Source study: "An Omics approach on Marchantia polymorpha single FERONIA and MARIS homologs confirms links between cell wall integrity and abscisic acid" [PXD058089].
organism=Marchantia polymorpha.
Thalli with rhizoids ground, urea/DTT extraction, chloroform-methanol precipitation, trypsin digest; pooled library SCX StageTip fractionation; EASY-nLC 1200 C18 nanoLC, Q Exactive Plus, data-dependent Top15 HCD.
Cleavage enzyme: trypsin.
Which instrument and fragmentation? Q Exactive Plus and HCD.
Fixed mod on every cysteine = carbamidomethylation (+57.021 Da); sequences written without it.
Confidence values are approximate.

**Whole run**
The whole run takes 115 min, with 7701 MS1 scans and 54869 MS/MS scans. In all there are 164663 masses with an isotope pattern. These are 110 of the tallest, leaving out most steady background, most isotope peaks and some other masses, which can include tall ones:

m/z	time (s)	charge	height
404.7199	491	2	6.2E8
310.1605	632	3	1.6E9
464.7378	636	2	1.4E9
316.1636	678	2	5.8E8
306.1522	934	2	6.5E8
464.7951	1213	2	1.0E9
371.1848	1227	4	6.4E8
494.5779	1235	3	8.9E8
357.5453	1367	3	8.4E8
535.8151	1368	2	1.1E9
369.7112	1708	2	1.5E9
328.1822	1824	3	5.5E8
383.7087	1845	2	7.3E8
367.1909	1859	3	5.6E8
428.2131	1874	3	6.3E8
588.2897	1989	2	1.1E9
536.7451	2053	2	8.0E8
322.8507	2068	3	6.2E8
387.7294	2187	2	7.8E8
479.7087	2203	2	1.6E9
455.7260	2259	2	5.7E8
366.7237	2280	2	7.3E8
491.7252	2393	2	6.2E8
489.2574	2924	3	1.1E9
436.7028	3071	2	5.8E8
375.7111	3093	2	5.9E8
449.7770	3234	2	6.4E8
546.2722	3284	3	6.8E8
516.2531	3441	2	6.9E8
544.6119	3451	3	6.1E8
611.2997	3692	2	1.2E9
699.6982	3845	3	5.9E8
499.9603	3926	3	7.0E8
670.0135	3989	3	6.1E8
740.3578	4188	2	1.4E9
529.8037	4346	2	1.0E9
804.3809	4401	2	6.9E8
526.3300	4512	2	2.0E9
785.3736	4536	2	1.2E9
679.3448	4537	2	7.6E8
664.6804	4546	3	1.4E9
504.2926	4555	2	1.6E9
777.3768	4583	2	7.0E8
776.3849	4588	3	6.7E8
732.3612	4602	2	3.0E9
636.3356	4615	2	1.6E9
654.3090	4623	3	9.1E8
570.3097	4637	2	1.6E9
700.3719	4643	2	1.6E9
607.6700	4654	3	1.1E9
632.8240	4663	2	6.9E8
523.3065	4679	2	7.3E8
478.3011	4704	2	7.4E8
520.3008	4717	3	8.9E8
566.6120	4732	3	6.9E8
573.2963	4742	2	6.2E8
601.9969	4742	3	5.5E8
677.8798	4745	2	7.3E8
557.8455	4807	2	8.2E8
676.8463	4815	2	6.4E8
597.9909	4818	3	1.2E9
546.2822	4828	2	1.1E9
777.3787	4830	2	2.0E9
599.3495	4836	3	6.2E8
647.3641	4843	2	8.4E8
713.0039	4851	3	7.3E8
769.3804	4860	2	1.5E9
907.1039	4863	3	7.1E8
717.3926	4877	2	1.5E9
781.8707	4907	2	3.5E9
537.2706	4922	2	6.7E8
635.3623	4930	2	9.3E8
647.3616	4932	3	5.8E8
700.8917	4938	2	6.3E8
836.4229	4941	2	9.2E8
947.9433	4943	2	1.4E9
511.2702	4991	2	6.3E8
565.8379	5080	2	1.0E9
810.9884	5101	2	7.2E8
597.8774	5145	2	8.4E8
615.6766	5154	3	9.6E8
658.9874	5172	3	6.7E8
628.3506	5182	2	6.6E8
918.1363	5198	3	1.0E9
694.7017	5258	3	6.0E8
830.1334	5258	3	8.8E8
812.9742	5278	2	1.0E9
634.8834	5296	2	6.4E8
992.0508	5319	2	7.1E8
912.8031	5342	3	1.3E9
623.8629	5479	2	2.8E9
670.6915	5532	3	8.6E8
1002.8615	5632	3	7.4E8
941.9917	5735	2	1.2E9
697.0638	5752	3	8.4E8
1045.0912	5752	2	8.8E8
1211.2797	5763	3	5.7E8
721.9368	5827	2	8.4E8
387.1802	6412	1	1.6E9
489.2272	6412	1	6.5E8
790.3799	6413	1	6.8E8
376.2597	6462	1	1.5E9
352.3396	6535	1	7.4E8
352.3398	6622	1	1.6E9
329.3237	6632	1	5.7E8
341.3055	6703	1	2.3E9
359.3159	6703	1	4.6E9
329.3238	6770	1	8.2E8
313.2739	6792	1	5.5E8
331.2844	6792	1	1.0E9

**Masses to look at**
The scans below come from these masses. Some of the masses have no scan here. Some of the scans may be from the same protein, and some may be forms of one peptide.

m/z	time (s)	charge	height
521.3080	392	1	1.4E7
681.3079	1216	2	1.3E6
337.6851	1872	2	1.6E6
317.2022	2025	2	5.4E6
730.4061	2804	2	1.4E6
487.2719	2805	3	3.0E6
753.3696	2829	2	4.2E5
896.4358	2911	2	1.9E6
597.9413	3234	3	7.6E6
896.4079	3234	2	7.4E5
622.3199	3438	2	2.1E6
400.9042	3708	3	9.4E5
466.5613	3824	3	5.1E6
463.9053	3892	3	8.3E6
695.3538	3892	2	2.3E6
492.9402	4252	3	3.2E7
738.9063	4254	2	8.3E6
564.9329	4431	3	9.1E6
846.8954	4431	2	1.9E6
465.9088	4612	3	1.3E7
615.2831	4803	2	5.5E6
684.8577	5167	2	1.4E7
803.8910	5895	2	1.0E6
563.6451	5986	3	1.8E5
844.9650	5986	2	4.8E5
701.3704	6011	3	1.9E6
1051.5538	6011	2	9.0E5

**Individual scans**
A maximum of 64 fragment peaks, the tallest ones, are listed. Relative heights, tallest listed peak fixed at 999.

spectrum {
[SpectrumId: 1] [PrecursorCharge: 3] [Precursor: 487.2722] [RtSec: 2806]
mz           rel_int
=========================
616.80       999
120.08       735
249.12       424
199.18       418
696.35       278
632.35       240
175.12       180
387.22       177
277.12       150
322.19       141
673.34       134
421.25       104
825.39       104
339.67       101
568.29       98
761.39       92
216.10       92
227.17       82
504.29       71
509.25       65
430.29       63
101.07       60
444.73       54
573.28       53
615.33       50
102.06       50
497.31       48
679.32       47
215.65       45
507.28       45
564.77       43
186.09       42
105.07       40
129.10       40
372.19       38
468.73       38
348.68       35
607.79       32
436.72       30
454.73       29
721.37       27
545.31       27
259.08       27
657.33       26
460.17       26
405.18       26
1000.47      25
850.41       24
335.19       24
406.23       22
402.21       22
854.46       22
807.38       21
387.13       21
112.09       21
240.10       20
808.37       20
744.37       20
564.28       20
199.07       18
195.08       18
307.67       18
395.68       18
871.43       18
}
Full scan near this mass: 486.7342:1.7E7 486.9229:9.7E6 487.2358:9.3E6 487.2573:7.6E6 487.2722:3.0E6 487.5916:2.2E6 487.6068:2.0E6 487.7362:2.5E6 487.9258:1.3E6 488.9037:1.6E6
Labelled peaks: imm. E (102.06); b2-NH3++ (105.07); y1-H2O (129.10); y3 (335.19); y4 (406.23); b5 (497.31); y5 (507.28); y7 (721.37); y8 (850.41); b8 (854.46)
Assignment: KPATVIEDVTATSK
Confidence: probable, 90%
From: protein disulfide-isomerase (AXG93_1162s1200, A0A176WQY8)
Likely interfering peptide: FEQM[+15.9949]VFR (2+), giving y1 (175.12); b2 (277.12); y2 (322.19); b3 (405.18); y3 (421.25); y4 (568.29); y5 (696.35); y6 (825.39)

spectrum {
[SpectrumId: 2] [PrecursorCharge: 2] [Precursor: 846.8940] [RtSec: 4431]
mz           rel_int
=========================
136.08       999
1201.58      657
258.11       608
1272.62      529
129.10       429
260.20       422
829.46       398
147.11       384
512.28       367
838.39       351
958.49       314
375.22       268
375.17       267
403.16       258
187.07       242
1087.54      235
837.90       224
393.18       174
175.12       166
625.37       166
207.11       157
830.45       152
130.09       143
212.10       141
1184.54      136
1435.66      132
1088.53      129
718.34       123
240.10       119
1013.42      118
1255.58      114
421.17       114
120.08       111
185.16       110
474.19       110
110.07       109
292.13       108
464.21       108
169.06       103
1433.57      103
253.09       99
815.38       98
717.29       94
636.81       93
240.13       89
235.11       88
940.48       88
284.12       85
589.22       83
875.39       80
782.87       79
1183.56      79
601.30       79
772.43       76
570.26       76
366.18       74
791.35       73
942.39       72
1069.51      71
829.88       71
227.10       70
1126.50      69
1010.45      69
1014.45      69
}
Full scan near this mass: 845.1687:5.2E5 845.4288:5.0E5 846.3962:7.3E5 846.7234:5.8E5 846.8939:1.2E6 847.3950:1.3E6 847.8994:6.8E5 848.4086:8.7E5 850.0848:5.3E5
Labelled peaks: imm. H (110.07); imm. F (120.08); y1-H2O (129.10); y1-NH3 (130.09); imm. Y (136.08); y1 (147.11); b2-H2O (169.06); b2 (187.07); internal AY-CO (207.11); internal AY (235.11); b3-H2O (240.10); internal HD (253.09); b3 (258.11); y2 (260.20); internal GAY (292.13); internal LHD (366.18); y3 (375.22); a4 (393.18); b4-H2O (403.16); b4 (421.17); b5-H2O (474.19); y4 (512.28); b6-NH3 (589.22); y10++ (601.30); y5 (625.37); y11++ (636.81); b13++ (717.29); y12++ (718.34); y6 (772.43); y7 (829.46); parent-H2O++ (837.90); parent-NH3++ (838.39); y8-H2O (940.48); y8 (958.49); y9-H2O (1069.51); y9 (1087.54); y10-H2O (1183.56); y10-NH3 (1184.54); y10 (1201.58); y11-NH3 (1255.58); y11 (1272.62); b13 (1433.57)
Assignment: EGAYANEEGFLHDLK
Confidence: secure, 99%
From: phosphoenolpyruvate carboxylase (MARPO_0030s0078, A0A2R6X8A9)

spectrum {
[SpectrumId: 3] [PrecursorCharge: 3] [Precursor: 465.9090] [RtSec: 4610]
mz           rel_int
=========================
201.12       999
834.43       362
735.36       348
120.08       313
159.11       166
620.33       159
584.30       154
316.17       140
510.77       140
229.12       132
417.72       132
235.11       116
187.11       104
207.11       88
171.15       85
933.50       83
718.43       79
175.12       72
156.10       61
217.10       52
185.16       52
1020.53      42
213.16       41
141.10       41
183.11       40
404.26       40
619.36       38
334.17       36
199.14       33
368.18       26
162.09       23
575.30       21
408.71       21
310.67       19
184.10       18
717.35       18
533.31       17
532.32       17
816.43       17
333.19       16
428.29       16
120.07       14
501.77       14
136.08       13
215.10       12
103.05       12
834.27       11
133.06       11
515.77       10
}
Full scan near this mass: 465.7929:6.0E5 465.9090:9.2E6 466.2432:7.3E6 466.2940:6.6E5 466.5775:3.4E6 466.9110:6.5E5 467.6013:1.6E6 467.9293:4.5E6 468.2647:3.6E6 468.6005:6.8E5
Labelled peaks: imm. F (120.08); internal SV-CO (159.11); internal VV-CO (171.15); y1 (175.12); internal SV (187.11); internal VV (199.14); a2 (201.12); internal FS-CO (207.11); internal VD (215.10); internal FS-H2O (217.10); b2 (229.12); internal FS (235.11); y5++ (310.67); internal FSV-H2O (316.17); internal FSV (334.17); y6++ (368.18); y3 (404.26); y7-H2O++ (408.71); y7++ (417.72); y9-H2O++ (501.77); y9++ (510.77); y4 (533.31); y10-H2O++ (575.30); y10++ (584.30); y5 (620.33); y6-H2O (717.35); y6 (735.36); y7 (834.43); y8 (933.50); y9 (1020.53)
Assignment: DIFSVVDSETKR
Confidence: secure, 99%
From: phosphoenolpyruvate carboxylase (MARPO_0030s0078, A0A2R6X8A9)

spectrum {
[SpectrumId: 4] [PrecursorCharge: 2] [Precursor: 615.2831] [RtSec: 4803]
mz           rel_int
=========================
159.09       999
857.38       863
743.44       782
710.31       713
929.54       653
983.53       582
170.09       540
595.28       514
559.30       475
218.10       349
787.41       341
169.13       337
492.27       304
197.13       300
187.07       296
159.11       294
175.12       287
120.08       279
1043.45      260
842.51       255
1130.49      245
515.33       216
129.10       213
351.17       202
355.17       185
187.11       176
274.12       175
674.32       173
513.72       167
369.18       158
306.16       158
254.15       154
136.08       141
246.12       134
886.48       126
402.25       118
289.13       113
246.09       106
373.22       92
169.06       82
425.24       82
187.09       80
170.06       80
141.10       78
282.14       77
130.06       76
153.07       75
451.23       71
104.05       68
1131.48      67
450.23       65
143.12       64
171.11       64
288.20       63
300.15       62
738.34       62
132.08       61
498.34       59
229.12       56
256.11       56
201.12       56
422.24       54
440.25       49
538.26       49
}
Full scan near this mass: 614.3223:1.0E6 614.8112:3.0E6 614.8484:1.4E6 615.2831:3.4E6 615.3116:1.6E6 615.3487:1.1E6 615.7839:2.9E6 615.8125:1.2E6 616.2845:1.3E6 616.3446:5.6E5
Labelled peaks: imm. F (120.08); imm. W (159.09); a2 (159.11); y1 (175.12); b2 (187.11); b3-H2O (355.17); y3 (451.23); y8-NH3++ (513.72); y4 (538.26); y5 (595.28); y6 (710.31); y7 (857.38); y8 (1043.45); y9 (1130.49)
Assignment: VSWFDGSFER
Confidence: secure, 99%
From: protein disulfide-isomerase (AXG93_1162s1200, A0A176WQY8)
Likely interfering peptide: EGISVEVINLR (2+), giving b2 (187.07); y2 (288.20); b3 (300.15); y3 (402.25); y4 (515.33); y6 (743.44); y7 (842.51); y8 (929.54)

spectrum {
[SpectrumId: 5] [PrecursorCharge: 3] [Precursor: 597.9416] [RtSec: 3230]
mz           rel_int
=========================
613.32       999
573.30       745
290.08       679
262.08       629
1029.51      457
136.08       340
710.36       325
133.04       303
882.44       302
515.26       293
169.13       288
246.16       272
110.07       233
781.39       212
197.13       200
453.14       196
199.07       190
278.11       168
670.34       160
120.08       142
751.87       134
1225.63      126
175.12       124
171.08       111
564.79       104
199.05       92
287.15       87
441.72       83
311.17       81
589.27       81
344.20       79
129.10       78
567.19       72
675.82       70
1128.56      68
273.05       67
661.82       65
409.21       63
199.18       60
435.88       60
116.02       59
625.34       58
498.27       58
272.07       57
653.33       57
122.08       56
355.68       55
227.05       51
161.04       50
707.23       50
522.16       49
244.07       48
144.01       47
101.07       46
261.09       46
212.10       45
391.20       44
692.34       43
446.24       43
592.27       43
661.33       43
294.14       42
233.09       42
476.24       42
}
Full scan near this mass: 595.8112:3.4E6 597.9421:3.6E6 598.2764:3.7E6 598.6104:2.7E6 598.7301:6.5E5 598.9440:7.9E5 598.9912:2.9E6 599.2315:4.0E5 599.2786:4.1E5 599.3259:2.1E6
Labelled peaks: imm. H (110.07); imm. F (120.08); a1 (133.04); imm. Y (136.08); internal PV-CO (169.13); y1 (175.12); internal PV (197.13); internal NP (212.10); y2 (246.16); a2 (262.08); b2-H2O (272.07); internal YN (278.11); y5++ (287.15); b2 (290.08); internal NPV (311.17); internal PVF (344.20); y6++ (355.68); y7++ (391.20); y8++ (441.72); b3 (453.14); y4 (476.24); y9++ (515.26); y10++ (564.79); b4 (567.19); y5 (573.30); y11++ (613.32); y12-H2O++ (661.33); y12-NH3++ (661.82); y12++ (670.34); y6-H2O (692.34); y6 (710.36); y13++ (751.87); y7 (781.39); y8 (882.44); y9 (1029.51); y11 (1225.63)
Assignment: CEYNPVFTAHPTEAR
Confidence: secure, 99%
From: phosphoenolpyruvate carboxylase (MARPO_0030s0078, A0A2R6X8A9)

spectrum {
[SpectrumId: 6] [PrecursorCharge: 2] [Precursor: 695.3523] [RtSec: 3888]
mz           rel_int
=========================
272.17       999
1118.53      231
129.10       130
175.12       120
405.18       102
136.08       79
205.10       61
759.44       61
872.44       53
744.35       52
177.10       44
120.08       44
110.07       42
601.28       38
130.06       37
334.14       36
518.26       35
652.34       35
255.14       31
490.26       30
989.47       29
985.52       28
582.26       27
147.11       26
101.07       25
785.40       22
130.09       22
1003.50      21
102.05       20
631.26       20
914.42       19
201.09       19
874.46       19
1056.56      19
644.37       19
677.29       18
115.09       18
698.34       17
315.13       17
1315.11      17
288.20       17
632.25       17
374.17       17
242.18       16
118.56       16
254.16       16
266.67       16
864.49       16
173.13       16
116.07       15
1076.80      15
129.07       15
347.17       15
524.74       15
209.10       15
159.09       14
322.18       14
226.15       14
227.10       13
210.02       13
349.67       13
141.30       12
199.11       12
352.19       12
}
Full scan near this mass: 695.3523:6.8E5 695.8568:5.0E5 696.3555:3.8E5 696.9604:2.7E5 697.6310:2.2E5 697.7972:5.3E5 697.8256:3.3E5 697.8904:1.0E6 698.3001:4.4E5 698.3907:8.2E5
Labelled peaks: imm. E (102.05); imm. F (120.08); y1 (175.12); a2 (177.10); internal EA (201.09); b2 (205.10); internal LK (242.18); y2-H2O (254.16); y2-NH3 (255.14); y2 (272.17); b3 (334.14); b4 (405.18); a5 (490.26); b5 (518.26); y5 (631.26); y6 (744.35); b7 (759.44); y7 (872.44); b8 (874.46); y8 (985.52); b9 (1003.50); y9 (1056.56); b10 (1118.53)
Assignment: GFEALKLDEDPR
Confidence: secure, 99%
From: phosphoenolpyruvate carboxylase (MARPO_0030s0078, A0A2R6X8A9)

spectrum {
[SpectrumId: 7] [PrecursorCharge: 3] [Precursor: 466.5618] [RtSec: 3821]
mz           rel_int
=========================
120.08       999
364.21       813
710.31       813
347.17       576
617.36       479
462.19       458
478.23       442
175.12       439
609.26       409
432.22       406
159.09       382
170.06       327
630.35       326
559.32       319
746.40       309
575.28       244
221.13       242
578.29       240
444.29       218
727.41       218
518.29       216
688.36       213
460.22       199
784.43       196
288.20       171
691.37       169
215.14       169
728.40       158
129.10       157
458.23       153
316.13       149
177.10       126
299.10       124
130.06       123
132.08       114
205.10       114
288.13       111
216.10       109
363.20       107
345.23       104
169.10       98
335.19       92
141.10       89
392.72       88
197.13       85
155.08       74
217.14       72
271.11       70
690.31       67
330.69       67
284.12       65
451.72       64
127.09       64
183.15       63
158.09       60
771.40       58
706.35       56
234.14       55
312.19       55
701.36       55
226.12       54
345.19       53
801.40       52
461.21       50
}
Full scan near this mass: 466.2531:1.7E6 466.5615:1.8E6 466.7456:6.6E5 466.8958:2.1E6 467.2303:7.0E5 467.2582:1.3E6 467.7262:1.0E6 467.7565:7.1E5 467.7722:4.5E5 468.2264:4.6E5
Labelled peaks: imm. F (120.08); y1-NH3 (158.09); y1 (175.12); internal PIT (312.19); b3-H2O (345.19); y3 (347.17); b3 (363.20); y8-H2O++ (451.72); b4-H2O (460.22); y4 (462.19); b4 (478.23); b5 (575.28); y5 (609.26); b6 (688.36); y6 (710.31); b7-H2O (771.40)
Assignment: KSFDPITFDGDR
Confidence: secure, 99%
From: protein disulfide-isomerase (AXG93_1162s1200, A0A176WQY8)

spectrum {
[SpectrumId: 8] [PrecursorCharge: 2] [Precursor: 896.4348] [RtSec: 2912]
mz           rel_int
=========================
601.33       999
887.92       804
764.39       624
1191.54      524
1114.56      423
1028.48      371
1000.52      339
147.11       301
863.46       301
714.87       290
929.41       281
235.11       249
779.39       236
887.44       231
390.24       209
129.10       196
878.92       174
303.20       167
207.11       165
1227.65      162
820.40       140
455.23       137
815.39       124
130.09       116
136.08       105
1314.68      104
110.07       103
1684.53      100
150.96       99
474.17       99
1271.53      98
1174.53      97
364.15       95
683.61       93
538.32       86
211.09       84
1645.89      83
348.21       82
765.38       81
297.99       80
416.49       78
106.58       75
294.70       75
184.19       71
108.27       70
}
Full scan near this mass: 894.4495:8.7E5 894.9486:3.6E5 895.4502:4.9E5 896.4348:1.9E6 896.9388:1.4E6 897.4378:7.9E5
Labelled peaks: imm. H (110.07); y1-H2O (129.10); y1-NH3 (130.09); imm. Y (136.08); y1 (147.11); a2 (207.11); b2 (235.11); y3 (303.20); b3 (364.15); y4 (390.24); internal PNSGV (455.23); y6 (601.33); y13++ (714.87); y7 (764.39); y14++ (779.39); y8 (863.46); parent-H2O++ (887.44); parent-NH3++ (887.92); b8 (929.41); y9 (1000.52); b9 (1028.48); y10 (1114.56); b10-NH3 (1174.53); b10 (1191.54); y11 (1227.65); y12 (1314.68)
Assignment: YAENSLNHVYPNSGVK
Confidence: secure, 99%
From: phosphoenolpyruvate carboxylase (MARPO_0030s0078, A0A2R6X8A9)

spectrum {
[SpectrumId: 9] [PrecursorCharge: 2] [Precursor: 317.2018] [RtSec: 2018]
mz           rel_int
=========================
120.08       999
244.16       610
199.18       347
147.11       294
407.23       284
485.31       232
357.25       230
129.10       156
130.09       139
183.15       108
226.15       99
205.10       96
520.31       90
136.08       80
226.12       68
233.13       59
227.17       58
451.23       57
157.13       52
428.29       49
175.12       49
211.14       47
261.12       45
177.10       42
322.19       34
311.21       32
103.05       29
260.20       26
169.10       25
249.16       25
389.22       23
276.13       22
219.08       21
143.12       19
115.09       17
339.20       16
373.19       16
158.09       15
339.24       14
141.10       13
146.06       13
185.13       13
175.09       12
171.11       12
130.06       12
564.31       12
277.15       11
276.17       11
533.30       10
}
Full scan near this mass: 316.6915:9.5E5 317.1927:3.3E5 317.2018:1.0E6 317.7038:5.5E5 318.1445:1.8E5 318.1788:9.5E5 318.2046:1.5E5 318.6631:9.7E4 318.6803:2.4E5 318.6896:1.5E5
Labelled peaks: nothing assigned
Assignment: unidentified

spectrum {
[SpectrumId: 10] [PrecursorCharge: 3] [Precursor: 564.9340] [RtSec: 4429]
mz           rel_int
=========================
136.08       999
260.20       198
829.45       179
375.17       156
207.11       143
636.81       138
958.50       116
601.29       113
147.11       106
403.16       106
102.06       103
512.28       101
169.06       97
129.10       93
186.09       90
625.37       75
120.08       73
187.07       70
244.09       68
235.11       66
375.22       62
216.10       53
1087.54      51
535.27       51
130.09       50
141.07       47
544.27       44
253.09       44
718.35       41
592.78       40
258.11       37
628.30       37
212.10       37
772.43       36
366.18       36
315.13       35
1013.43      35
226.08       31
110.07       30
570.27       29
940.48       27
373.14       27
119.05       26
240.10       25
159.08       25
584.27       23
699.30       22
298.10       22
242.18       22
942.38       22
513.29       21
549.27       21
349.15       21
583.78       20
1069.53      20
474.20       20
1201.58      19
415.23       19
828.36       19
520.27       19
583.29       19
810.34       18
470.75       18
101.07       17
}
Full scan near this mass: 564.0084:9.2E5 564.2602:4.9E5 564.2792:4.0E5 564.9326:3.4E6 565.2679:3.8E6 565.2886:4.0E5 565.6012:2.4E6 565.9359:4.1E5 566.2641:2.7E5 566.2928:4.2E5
The same neutral mass as scan 2, at another charge and at about the same time. Shared peaks include scan 2's y6, y7, y8, y9, y10, y10++, y11++ and y12++.
Labelled peaks: a1 (102.06); imm. H (110.07); imm. F (120.08); y1-H2O (129.10); y1-NH3 (130.09); imm. Y (136.08); y1 (147.11); a2 (159.08); b2-H2O (169.06); internal AN (186.09); b2 (187.07); internal AY-CO (207.11); internal NE-CO (216.10); internal NE-H2O (226.08); internal AY (235.11); b3-H2O (240.10); y2-H2O (242.18); internal NE (244.09); internal HD (253.09); b3 (258.11); y2 (260.20); internal ANE (315.13); internal YAN (349.15); internal LHD (366.18); internal NEE (373.14); y3 (375.22); b4-H2O (403.16); y7++ (415.23); y8-H2O++ (470.75); b5-H2O (474.20); y4 (512.28); y9-H2O++ (535.27); y9++ (544.27); y10-NH3++ (592.78); y10++ (601.29); y5 (625.37); y11-NH3++ (628.30); y11++ (636.81); y12++ (718.35); y6 (772.43); y7 (829.45); y8-H2O (940.48); y8 (958.50); y9-H2O (1069.53); y9 (1087.54); y10 (1201.58)
Assignment: EGAYANEEGFLHDLK
Confidence: secure, 99%
From: phosphoenolpyruvate carboxylase (MARPO_0030s0078, A0A2R6X8A9)

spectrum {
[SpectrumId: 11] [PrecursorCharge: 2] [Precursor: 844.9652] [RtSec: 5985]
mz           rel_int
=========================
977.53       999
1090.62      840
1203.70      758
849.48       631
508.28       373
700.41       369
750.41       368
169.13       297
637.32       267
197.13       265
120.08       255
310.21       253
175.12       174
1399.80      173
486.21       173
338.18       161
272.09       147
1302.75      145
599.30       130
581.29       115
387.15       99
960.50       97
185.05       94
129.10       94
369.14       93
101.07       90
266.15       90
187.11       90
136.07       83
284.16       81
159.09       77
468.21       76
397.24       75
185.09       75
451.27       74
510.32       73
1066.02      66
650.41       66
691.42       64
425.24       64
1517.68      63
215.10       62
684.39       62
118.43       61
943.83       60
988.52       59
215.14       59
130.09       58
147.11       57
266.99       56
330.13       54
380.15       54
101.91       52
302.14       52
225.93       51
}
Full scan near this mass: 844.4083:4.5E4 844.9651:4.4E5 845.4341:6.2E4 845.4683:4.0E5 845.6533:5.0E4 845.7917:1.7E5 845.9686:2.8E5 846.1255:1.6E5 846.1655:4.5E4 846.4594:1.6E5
Labelled peaks: imm. Q (101.07); imm. Y (136.07); internal PV-CO (169.13); y1 (175.12); b2-H2O (185.05); internal SP (185.09); internal PV (197.13); internal SPV-H2O (266.15); b3-H2O (272.09); internal SPV (284.16); internal PVL (310.21); y2 (338.18); b4-H2O (369.14); b4 (387.15); internal SPVL (397.24); y7++ (425.24); y3 (451.27); b5-H2O (468.21); b5 (486.21); y4 (508.28); b6-H2O (581.29); b6 (599.30); y5 (637.32); internal PVLLQV (650.41); y12++ (700.41); y6 (750.41); y7 (849.48); y8-NH3 (960.50); y8 (977.53); y9 (1090.62); y10 (1203.70); y11 (1302.75); y12 (1399.80)
Assignment: DSSPVLLQVLEGLYR
Confidence: secure, 99%
From: RING-type E3 ubiquitin transferase (AXG93_4876s1120, A0A176WDT8)

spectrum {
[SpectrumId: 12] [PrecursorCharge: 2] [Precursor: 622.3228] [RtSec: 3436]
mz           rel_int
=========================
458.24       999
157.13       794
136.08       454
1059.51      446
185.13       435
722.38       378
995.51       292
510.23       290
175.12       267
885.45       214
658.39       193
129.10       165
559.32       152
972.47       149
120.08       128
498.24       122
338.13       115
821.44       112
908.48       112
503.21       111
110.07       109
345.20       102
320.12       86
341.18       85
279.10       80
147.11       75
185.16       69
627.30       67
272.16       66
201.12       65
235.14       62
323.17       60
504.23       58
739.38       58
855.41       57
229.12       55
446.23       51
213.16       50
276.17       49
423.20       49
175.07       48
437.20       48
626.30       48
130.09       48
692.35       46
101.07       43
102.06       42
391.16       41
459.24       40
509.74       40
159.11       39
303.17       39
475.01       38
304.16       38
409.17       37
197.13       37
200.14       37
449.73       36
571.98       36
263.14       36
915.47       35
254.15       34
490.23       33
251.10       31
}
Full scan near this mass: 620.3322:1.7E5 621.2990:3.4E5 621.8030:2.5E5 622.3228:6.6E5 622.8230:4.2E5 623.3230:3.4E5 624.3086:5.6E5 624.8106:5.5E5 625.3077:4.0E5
Labelled peaks: imm. Y (136.08); a2 (157.13); internal SS (175.07); y1 (175.12); b2 (185.13); internal VI-CO (185.16); internal IS (201.12); internal VI (213.16); internal YV-CO (235.14); internal SY (251.10); b3-H2O (254.15); internal YV (263.14); b3 (272.16); y2 (276.17); internal SSY-H2O (320.12); internal SSY (338.13); b4-H2O (341.18); y3 (423.20); internal SSYV (437.20); y4-CH4SO (446.23); y4 (510.23); y5-CH4SO (559.32); y6-CH4SO (658.39); y6 (722.38); b8 (821.44); y7 (885.45); y8-CH4SO (908.48); y8 (972.47); y9-CH4SO (995.51); y9 (1059.51)
Assignment: AISSYVISM[+15.9949]TR
Confidence: secure, 99%
From: phosphoenolpyruvate carboxylase (MARPO_0030s0078, A0A2R6X8A9)

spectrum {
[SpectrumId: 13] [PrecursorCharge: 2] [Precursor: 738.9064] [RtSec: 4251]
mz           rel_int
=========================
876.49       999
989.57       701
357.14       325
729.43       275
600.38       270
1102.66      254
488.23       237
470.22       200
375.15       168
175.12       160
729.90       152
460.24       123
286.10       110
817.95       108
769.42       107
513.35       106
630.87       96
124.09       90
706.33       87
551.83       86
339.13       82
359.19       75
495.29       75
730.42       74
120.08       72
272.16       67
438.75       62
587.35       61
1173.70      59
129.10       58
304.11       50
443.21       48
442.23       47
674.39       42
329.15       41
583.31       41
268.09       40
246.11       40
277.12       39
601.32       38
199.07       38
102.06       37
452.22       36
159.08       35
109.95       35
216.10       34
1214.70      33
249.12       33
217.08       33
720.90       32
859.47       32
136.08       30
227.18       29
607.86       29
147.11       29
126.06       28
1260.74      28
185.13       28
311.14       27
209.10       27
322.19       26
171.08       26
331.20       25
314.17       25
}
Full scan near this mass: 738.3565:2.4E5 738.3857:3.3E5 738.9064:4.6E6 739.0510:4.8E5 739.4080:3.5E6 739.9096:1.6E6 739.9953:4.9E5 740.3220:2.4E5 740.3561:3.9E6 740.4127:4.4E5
Labelled peaks: a1 (102.06); imm. F (120.08); internal SA (159.08); y1 (175.12); internal AL (185.13); b2-H2O (199.07); b2 (217.08); internal LI (227.18); internal SSA (246.11); internal FE-CO (249.12); internal SAL (272.16); internal FE (277.12); b3-H2O (286.10); b3 (304.11); b4-H2O (357.14); internal SSAL (359.19); b4 (375.15); y7++ (438.75); a5 (460.24); b5-H2O (470.22); b5 (488.23); y8++ (495.29); y4 (513.35); y9++ (551.83); b6-H2O (583.31); y10++ (587.35); y5 (600.38); b6 (601.32); y11++ (630.87); y12++ (674.39); y6 (729.43); parent-H2O++ (729.90); y7-NH3 (859.47); y7 (876.49); y8 (989.57); y9 (1102.66); y10 (1173.70); y11 (1260.74)
Assignment: ESSALIFESPIKR
Confidence: secure, 99%
From: protein disulfide-isomerase (AXG93_1162s1200, A0A176WQY8)

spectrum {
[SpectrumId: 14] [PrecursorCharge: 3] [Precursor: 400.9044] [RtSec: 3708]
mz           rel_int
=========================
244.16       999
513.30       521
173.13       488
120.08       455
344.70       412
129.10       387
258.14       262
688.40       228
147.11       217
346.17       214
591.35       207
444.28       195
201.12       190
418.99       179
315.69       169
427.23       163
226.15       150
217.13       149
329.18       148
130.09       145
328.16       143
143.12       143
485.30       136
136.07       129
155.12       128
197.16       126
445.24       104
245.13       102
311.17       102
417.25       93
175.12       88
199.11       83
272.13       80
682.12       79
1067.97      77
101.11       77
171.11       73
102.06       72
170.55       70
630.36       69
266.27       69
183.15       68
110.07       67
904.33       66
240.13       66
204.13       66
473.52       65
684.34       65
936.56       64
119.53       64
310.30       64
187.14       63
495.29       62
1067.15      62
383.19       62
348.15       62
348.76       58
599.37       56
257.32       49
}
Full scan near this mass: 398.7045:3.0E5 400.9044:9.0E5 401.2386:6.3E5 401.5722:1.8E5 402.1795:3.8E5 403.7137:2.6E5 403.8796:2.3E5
Labelled peaks: a1 (101.11); imm. E (102.06); imm. F (120.08); y1-H2O (129.10); y1-NH3 (130.09); y1 (147.11); internal TV-CO (173.13); internal TV (201.12); internal PF-CO (217.13); y2-H2O (226.15); b2-H2O (240.13); y2 (244.16); internal PF (245.13); b2 (258.14); b3-H2O (311.17); internal PFT-H2O (328.16); b3 (329.18); y6++ (344.70); internal PFT (346.17); y4 (444.28); internal PFTV (445.24); a5 (485.30); b5-H2O (495.29); b5 (513.30); y5 (591.35); y6 (688.40)
Assignment: KEAAIPFTVPK
Confidence: secure, 99%
From: protein disulfide-isomerase (AXG93_1162s1200, A0A176WQY8)

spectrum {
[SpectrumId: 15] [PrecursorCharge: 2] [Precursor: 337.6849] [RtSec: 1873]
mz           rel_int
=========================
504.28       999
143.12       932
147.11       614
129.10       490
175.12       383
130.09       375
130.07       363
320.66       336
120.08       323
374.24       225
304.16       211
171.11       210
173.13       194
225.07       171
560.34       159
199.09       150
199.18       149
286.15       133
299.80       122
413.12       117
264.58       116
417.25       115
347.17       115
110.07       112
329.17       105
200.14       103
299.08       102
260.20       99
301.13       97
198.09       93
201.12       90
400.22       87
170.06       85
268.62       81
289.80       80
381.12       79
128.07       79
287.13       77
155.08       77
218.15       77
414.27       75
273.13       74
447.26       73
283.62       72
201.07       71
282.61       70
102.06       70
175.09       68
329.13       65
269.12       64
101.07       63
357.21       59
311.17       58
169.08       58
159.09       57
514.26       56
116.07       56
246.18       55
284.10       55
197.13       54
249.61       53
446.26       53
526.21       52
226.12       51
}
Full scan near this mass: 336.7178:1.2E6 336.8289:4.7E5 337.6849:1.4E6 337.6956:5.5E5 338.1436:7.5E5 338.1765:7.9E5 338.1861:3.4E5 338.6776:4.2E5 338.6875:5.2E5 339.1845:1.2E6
Labelled peaks: nothing assigned
Assignment: no reliable match

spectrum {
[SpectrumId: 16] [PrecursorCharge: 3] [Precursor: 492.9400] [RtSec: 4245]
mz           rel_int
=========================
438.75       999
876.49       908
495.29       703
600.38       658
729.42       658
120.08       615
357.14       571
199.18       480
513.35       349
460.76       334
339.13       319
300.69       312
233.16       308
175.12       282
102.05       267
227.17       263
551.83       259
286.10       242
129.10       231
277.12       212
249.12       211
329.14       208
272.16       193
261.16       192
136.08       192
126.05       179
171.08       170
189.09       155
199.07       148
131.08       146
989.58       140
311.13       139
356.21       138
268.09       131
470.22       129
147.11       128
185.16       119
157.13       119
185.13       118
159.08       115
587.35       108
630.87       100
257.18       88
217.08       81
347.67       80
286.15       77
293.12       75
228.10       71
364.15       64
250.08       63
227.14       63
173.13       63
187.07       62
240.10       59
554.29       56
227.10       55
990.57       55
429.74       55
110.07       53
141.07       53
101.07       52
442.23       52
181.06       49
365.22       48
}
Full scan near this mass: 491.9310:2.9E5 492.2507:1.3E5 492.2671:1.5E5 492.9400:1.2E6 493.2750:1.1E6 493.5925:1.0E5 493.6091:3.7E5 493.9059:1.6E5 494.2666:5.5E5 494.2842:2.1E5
The same neutral mass as scan 13, in a different charge state and at about the same time. Shared peaks include scan 13's y6, y7, y7++, y8, y8++, y9++, y10++ and y11++.
Labelled peaks: a1 (102.05); imm. F (120.08); internal SA-CO (131.08); internal SA-H2O (141.07); internal AL-CO (157.13); internal SA (159.08); y1 (175.12); internal AL (185.13); a2 (189.09); b2-H2O (199.07); internal LI-CO (199.18); b2 (217.08); internal LI (227.17); internal IF-CO (233.16); internal FE-CO (249.12); y4++ (257.18); internal IF (261.16); internal SAL (272.16); internal FE (277.12); b3-H2O (286.10); y5++ (300.69); y6-H2O++ (356.21); b4-H2O (357.14); internal FES (364.15); y6++ (365.22); y7-H2O++ (429.74); y7++ (438.75); b5-H2O (470.22); y8++ (495.29); y4 (513.35); y9++ (551.83); y10++ (587.35); y5 (600.38); y11++ (630.87); y6 (729.42); y7 (876.49); y8 (989.58)
Assignment: ESSALIFESPIKR
Confidence: secure, 99%
From: protein disulfide-isomerase (AXG93_1162s1200, A0A176WQY8)

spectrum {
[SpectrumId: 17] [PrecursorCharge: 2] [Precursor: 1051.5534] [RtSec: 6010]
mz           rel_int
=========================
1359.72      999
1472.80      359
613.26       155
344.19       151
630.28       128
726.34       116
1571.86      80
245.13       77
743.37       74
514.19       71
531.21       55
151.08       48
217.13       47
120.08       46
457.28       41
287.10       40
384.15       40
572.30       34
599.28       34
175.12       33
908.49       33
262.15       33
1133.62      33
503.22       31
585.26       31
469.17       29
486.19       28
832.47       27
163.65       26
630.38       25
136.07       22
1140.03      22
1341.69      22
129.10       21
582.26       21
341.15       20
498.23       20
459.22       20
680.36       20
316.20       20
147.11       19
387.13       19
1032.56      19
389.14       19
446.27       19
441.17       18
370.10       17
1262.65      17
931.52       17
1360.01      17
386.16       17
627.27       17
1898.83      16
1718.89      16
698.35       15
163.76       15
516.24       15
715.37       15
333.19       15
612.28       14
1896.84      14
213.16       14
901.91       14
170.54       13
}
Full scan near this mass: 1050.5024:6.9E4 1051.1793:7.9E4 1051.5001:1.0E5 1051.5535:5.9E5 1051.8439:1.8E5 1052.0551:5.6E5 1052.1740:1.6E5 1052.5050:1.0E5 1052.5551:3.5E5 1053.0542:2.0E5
Labelled peaks: imm. F (120.08); y1 (175.12); internal VL (213.16); y2-NH3 (245.13); y2 (262.15); b3 (287.10); y3 (333.19); internal PFV (344.19); b4 (384.15); y4 (446.27); internal PFVL (457.28); a5 (503.22); b5-NH3 (514.19); b5 (531.21); b6-H2O (612.28); b6-NH3 (613.26); b6 (630.28); y6 (630.38); y13++ (680.36); a7 (715.37); b7-NH3 (726.34); b7 (743.37); y8 (832.47); y17++ (908.49); y9 (931.52); y11 (1133.62); y12 (1262.65); y13-H2O (1341.69); y13 (1359.72); y14 (1472.80); y15 (1571.86)
Assignment: DGNPFVLPETTVMAALLASR
Confidence: secure, 99%
From: phosphoenolpyruvate carboxylase (MARPO_0030s0078, A0A2R6X8A9)

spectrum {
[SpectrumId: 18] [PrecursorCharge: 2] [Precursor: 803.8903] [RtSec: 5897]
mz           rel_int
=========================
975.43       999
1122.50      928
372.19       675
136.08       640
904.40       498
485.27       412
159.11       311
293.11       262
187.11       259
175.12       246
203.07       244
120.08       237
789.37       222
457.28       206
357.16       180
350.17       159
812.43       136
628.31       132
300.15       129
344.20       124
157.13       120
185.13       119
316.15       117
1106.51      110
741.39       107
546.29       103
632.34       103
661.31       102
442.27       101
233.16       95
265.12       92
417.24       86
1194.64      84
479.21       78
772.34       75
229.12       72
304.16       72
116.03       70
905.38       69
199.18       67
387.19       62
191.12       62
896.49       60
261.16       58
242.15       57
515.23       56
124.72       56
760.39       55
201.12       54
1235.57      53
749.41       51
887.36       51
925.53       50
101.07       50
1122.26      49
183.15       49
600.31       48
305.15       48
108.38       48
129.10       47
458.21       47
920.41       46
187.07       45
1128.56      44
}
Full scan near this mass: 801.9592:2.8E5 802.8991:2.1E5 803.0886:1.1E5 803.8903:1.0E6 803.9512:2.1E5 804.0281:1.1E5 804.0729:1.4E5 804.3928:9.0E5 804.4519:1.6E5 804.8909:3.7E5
Labelled peaks: imm. Q (101.07); imm. F (120.08); y1 (175.12); internal AD (187.07); internal FL-CO (233.16); internal FL (261.16); y2 (304.16); a3 (344.20); b3 (372.19); y3 (417.24); a4 (457.28); y8-H2O++ (479.21); b4 (485.27); y4 (546.29); b5 (632.34); y5 (661.31); y6-NH3 (772.34); y6 (789.37); y7 (904.40); y8 (975.43); y9 (1122.50); y10 (1235.57)
Assignment: [-17.0265]-QFLLFADQDELER
Confidence: secure, 99%
From: protein disulfide-isomerase (AXG93_1162s1200, A0A176WQY8)

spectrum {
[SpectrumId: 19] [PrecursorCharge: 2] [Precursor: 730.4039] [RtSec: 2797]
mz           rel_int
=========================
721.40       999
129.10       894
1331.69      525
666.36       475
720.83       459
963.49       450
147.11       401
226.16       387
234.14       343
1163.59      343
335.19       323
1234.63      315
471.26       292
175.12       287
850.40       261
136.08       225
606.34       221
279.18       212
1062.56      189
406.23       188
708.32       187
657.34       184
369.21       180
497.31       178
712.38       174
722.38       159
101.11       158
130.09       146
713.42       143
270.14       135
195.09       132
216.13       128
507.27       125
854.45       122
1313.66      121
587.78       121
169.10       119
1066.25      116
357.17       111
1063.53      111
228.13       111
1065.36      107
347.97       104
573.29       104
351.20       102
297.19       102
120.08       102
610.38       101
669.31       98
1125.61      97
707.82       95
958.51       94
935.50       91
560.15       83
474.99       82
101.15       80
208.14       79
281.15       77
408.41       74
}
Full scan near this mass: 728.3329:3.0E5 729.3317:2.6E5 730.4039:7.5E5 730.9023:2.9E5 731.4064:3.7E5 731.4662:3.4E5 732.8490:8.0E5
The same neutral mass as scan 1, at another charge and at about the same time. Recurring here: scan 1's b5, b8, y3, y4, y5 and y8.
Labelled peaks: a1 (101.11); y1-H2O (129.10); y1-NH3 (130.09); y1 (147.11); internal PA (169.10); b2-H2O (208.14); y2-H2O (216.13); b2 (226.16); y2 (234.14); internal PAT (270.14); b3-H2O (279.18); b3 (297.19); y3 (335.19); internal PATV (369.21); y4 (406.23); b5 (497.31); y5 (507.27); y6 (606.34); b6 (610.38); b13++ (657.34); y13++ (666.36); parent-H2O++ (721.40); y8 (850.40); b8 (854.45); b9-H2O (935.50); y9 (963.49); y10 (1062.56); b11 (1125.61); y11 (1163.59); y12 (1234.63); y13 (1331.69)
Assignment: KPATVIEDVTATSK
Confidence: secure, 99%
From: protein disulfide-isomerase (AXG93_1162s1200, A0A176WQY8)

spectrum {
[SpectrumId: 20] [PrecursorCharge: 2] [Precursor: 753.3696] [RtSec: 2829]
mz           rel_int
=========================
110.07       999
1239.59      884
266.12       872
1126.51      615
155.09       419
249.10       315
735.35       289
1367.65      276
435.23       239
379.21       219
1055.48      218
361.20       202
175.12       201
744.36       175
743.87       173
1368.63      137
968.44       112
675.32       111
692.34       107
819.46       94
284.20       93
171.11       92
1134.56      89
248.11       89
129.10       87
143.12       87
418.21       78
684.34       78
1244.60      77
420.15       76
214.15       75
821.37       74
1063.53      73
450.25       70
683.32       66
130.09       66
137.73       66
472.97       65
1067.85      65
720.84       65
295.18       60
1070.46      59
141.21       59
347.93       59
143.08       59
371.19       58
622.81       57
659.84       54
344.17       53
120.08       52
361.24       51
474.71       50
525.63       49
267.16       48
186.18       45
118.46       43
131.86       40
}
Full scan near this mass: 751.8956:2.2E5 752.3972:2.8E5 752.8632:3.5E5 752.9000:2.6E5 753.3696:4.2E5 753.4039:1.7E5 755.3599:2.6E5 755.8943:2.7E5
Labelled peaks: imm. H (110.07); imm. F (120.08); y1 (175.12); b2-H2O (248.11); b2-NH3 (249.10); b2 (266.12); b3-H2O (361.20); b3 (379.21); y3-NH3 (418.21); y3 (435.23); b4 (450.25); y5-NH3 (675.32); b6 (684.34); y5 (692.34); parent-NH3++ (744.36); y6 (821.37); y7 (968.44); y8 (1055.48); y9 (1126.51); y10 (1239.59); y11 (1367.65)
Assignment: HQIASFEQEPYR via the M+1 peak
Confidence: probable, 90%
From: phosphoenolpyruvate carboxylase (MARPO_0030s0078, A0A2R6X8A9)

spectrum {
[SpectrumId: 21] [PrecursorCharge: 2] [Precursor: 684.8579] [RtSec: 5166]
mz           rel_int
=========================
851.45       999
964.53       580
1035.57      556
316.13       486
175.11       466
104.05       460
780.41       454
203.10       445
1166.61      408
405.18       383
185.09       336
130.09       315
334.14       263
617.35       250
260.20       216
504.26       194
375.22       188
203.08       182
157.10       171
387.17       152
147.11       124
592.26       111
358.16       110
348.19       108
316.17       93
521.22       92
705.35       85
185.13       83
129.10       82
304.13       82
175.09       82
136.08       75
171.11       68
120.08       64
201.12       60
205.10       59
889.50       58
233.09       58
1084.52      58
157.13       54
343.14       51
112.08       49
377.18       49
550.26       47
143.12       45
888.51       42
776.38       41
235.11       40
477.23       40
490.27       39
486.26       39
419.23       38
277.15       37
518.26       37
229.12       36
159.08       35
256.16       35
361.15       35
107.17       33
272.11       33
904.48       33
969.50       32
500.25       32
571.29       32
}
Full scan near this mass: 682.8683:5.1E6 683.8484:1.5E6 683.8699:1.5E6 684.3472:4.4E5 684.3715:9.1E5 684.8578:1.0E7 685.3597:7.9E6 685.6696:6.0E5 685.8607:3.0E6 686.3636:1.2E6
Labelled peaks: imm. M (104.05); y1-H2O (129.10); y1-NH3 (130.09); imm. Y (136.08); y1 (147.11); internal AI-CO (157.13); internal MA-CO (175.09); a2 (175.11); b2-H2O (185.09); internal AI (185.13); internal DL-CO (201.12); internal MA (203.08); b2 (203.10); internal TM-CO (205.10); internal DL (229.12); internal TM (233.09); internal AY (235.11); internal AIA (256.16); y2 (260.20); internal YL (277.15); internal TMA (304.13); b3-H2O (316.13); internal MAI (316.17); b3 (334.14); internal IAY (348.19); internal LED (358.16); y3 (375.22); a4 (377.18); b4-H2O (387.17); b4 (405.18); internal AIAY (419.23); internal AYLE (477.23); y4-H2O (486.26); a5 (490.27); b5-H2O (500.25); y4 (504.26); b5 (518.26); internal YLED (521.22); b6-H2O (571.29); y5 (617.35); y6 (780.41); y7 (851.45); y8 (964.53); y9 (1035.57); y10 (1166.61)
Assignment: TTMAIAYLEDLK
Confidence: secure, 99%
From: protein disulfide-isomerase (AXG93_1162s1200, A0A176WQY8)

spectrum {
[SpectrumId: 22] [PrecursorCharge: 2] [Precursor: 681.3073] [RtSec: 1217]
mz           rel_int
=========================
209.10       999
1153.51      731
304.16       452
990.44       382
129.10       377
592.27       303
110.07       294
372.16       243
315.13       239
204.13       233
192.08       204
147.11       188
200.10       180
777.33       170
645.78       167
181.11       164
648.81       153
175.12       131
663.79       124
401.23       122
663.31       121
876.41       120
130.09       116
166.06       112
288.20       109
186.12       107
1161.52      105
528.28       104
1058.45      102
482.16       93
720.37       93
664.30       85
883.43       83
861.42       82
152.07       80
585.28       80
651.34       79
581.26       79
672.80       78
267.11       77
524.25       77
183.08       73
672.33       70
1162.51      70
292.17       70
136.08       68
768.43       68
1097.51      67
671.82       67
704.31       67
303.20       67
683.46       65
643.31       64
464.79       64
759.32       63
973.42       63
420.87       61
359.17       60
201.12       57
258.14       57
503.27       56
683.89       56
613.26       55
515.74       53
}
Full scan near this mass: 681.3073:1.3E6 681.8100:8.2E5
Labelled peaks: imm. H (110.07); imm. Y (136.08); y1 (175.12); a2 (181.11); b2 (209.10); y2 (304.16); b3 (372.16); b5 (585.28); y10++ (645.78); y6 (777.33); y7 (876.41); y8-NH3 (973.42); y8 (990.44); b9 (1058.45); y9 (1153.51)
Assignment: AHYNVQETDER
Confidence: secure, 99%
From: RING-type E3 ubiquitin transferase (AXG93_4876s1120, A0A176WDT8)

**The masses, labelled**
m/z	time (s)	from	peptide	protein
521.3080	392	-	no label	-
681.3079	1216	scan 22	AHYNVQETDER	RING-type E3 ubiquitin transferase (A0A176WDT8)
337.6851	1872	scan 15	no label	-
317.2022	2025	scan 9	no label	-
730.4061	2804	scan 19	KPATVIEDVTATSK	protein disulfide-isomerase (A0A176WQY8)
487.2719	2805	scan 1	KPATVIEDVTATSK	protein disulfide-isomerase (A0A176WQY8)
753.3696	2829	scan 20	HQIASFEQEPYR via the M+1 peak	phosphoenolpyruvate carboxylase (A0A2R6X8A9)
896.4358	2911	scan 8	YAENSLNHVYPNSGVK	phosphoenolpyruvate carboxylase (A0A2R6X8A9)
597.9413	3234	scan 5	CEYNPVFTAHPTEAR	phosphoenolpyruvate carboxylase (A0A2R6X8A9)
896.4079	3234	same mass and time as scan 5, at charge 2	CEYNPVFTAHPTEAR	phosphoenolpyruvate carboxylase (A0A2R6X8A9)
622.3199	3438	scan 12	AISSYVISM[+15.9949]TR	phosphoenolpyruvate carboxylase (A0A2R6X8A9)
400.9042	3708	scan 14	KEAAIPFTVPK	protein disulfide-isomerase (A0A176WQY8)
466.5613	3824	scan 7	KSFDPITFDGDR	protein disulfide-isomerase (A0A176WQY8)
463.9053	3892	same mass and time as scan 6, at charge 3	GFEALKLDEDPR	phosphoenolpyruvate carboxylase (A0A2R6X8A9)
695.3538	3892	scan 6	GFEALKLDEDPR	phosphoenolpyruvate carboxylase (A0A2R6X8A9)
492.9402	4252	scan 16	ESSALIFESPIKR	protein disulfide-isomerase (A0A176WQY8)
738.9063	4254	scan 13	ESSALIFESPIKR	protein disulfide-isomerase (A0A176WQY8)
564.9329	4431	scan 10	EGAYANEEGFLHDLK	phosphoenolpyruvate carboxylase (A0A2R6X8A9)
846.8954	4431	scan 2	EGAYANEEGFLHDLK	phosphoenolpyruvate carboxylase (A0A2R6X8A9)
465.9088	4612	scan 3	DIFSVVDSETKR	phosphoenolpyruvate carboxylase (A0A2R6X8A9)
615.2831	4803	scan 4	VSWFDGSFER	protein disulfide-isomerase (A0A176WQY8)
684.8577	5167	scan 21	TTMAIAYLEDLK	protein disulfide-isomerase (A0A176WQY8)
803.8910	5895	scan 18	[-17.0265]-QFLLFADQDELER	protein disulfide-isomerase (A0A176WQY8)
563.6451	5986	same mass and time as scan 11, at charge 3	DSSPVLLQVLEGLYR	RING-type E3 ubiquitin transferase (A0A176WDT8)
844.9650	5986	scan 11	DSSPVLLQVLEGLYR	RING-type E3 ubiquitin transferase (A0A176WDT8)
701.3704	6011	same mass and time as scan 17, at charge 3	DGNPFVLPETTVMAALLASR	phosphoenolpyruvate carboxylase (A0A2R6X8A9)
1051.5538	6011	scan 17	DGNPFVLPETTVMAALLASR	phosphoenolpyruvate carboxylase (A0A2R6X8A9)

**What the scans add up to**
- Scans 1, 4, 7, 13, 14, 16, 18, 19 and 21: 7 peptides of protein disulfide-isomerase (AXG93_1162s1200, A0A176WQY8). These scans cover residues 264-275, 327-336, 357-382, 578-589 and 600-624 of its 711 residues.
- Scans 2, 3, 5, 6, 8, 10, 12, 17 and 20: 8 peptides of phosphoenolpyruvate carboxylase (MARPO_0030s0078, A0A2R6X8A9). These scans cover residues 195-206, 272-283, 368-382, 462-477, 493-512, 561-572, 623-637 and 756-766 of its 1191 residues.
- Scans 11 and 22: 2 peptides of RING-type E3 ubiquitin transferase (AXG93_4876s1120, A0A176WDT8). These scans cover residues 109-123 and 193-203 of its 1093 residues.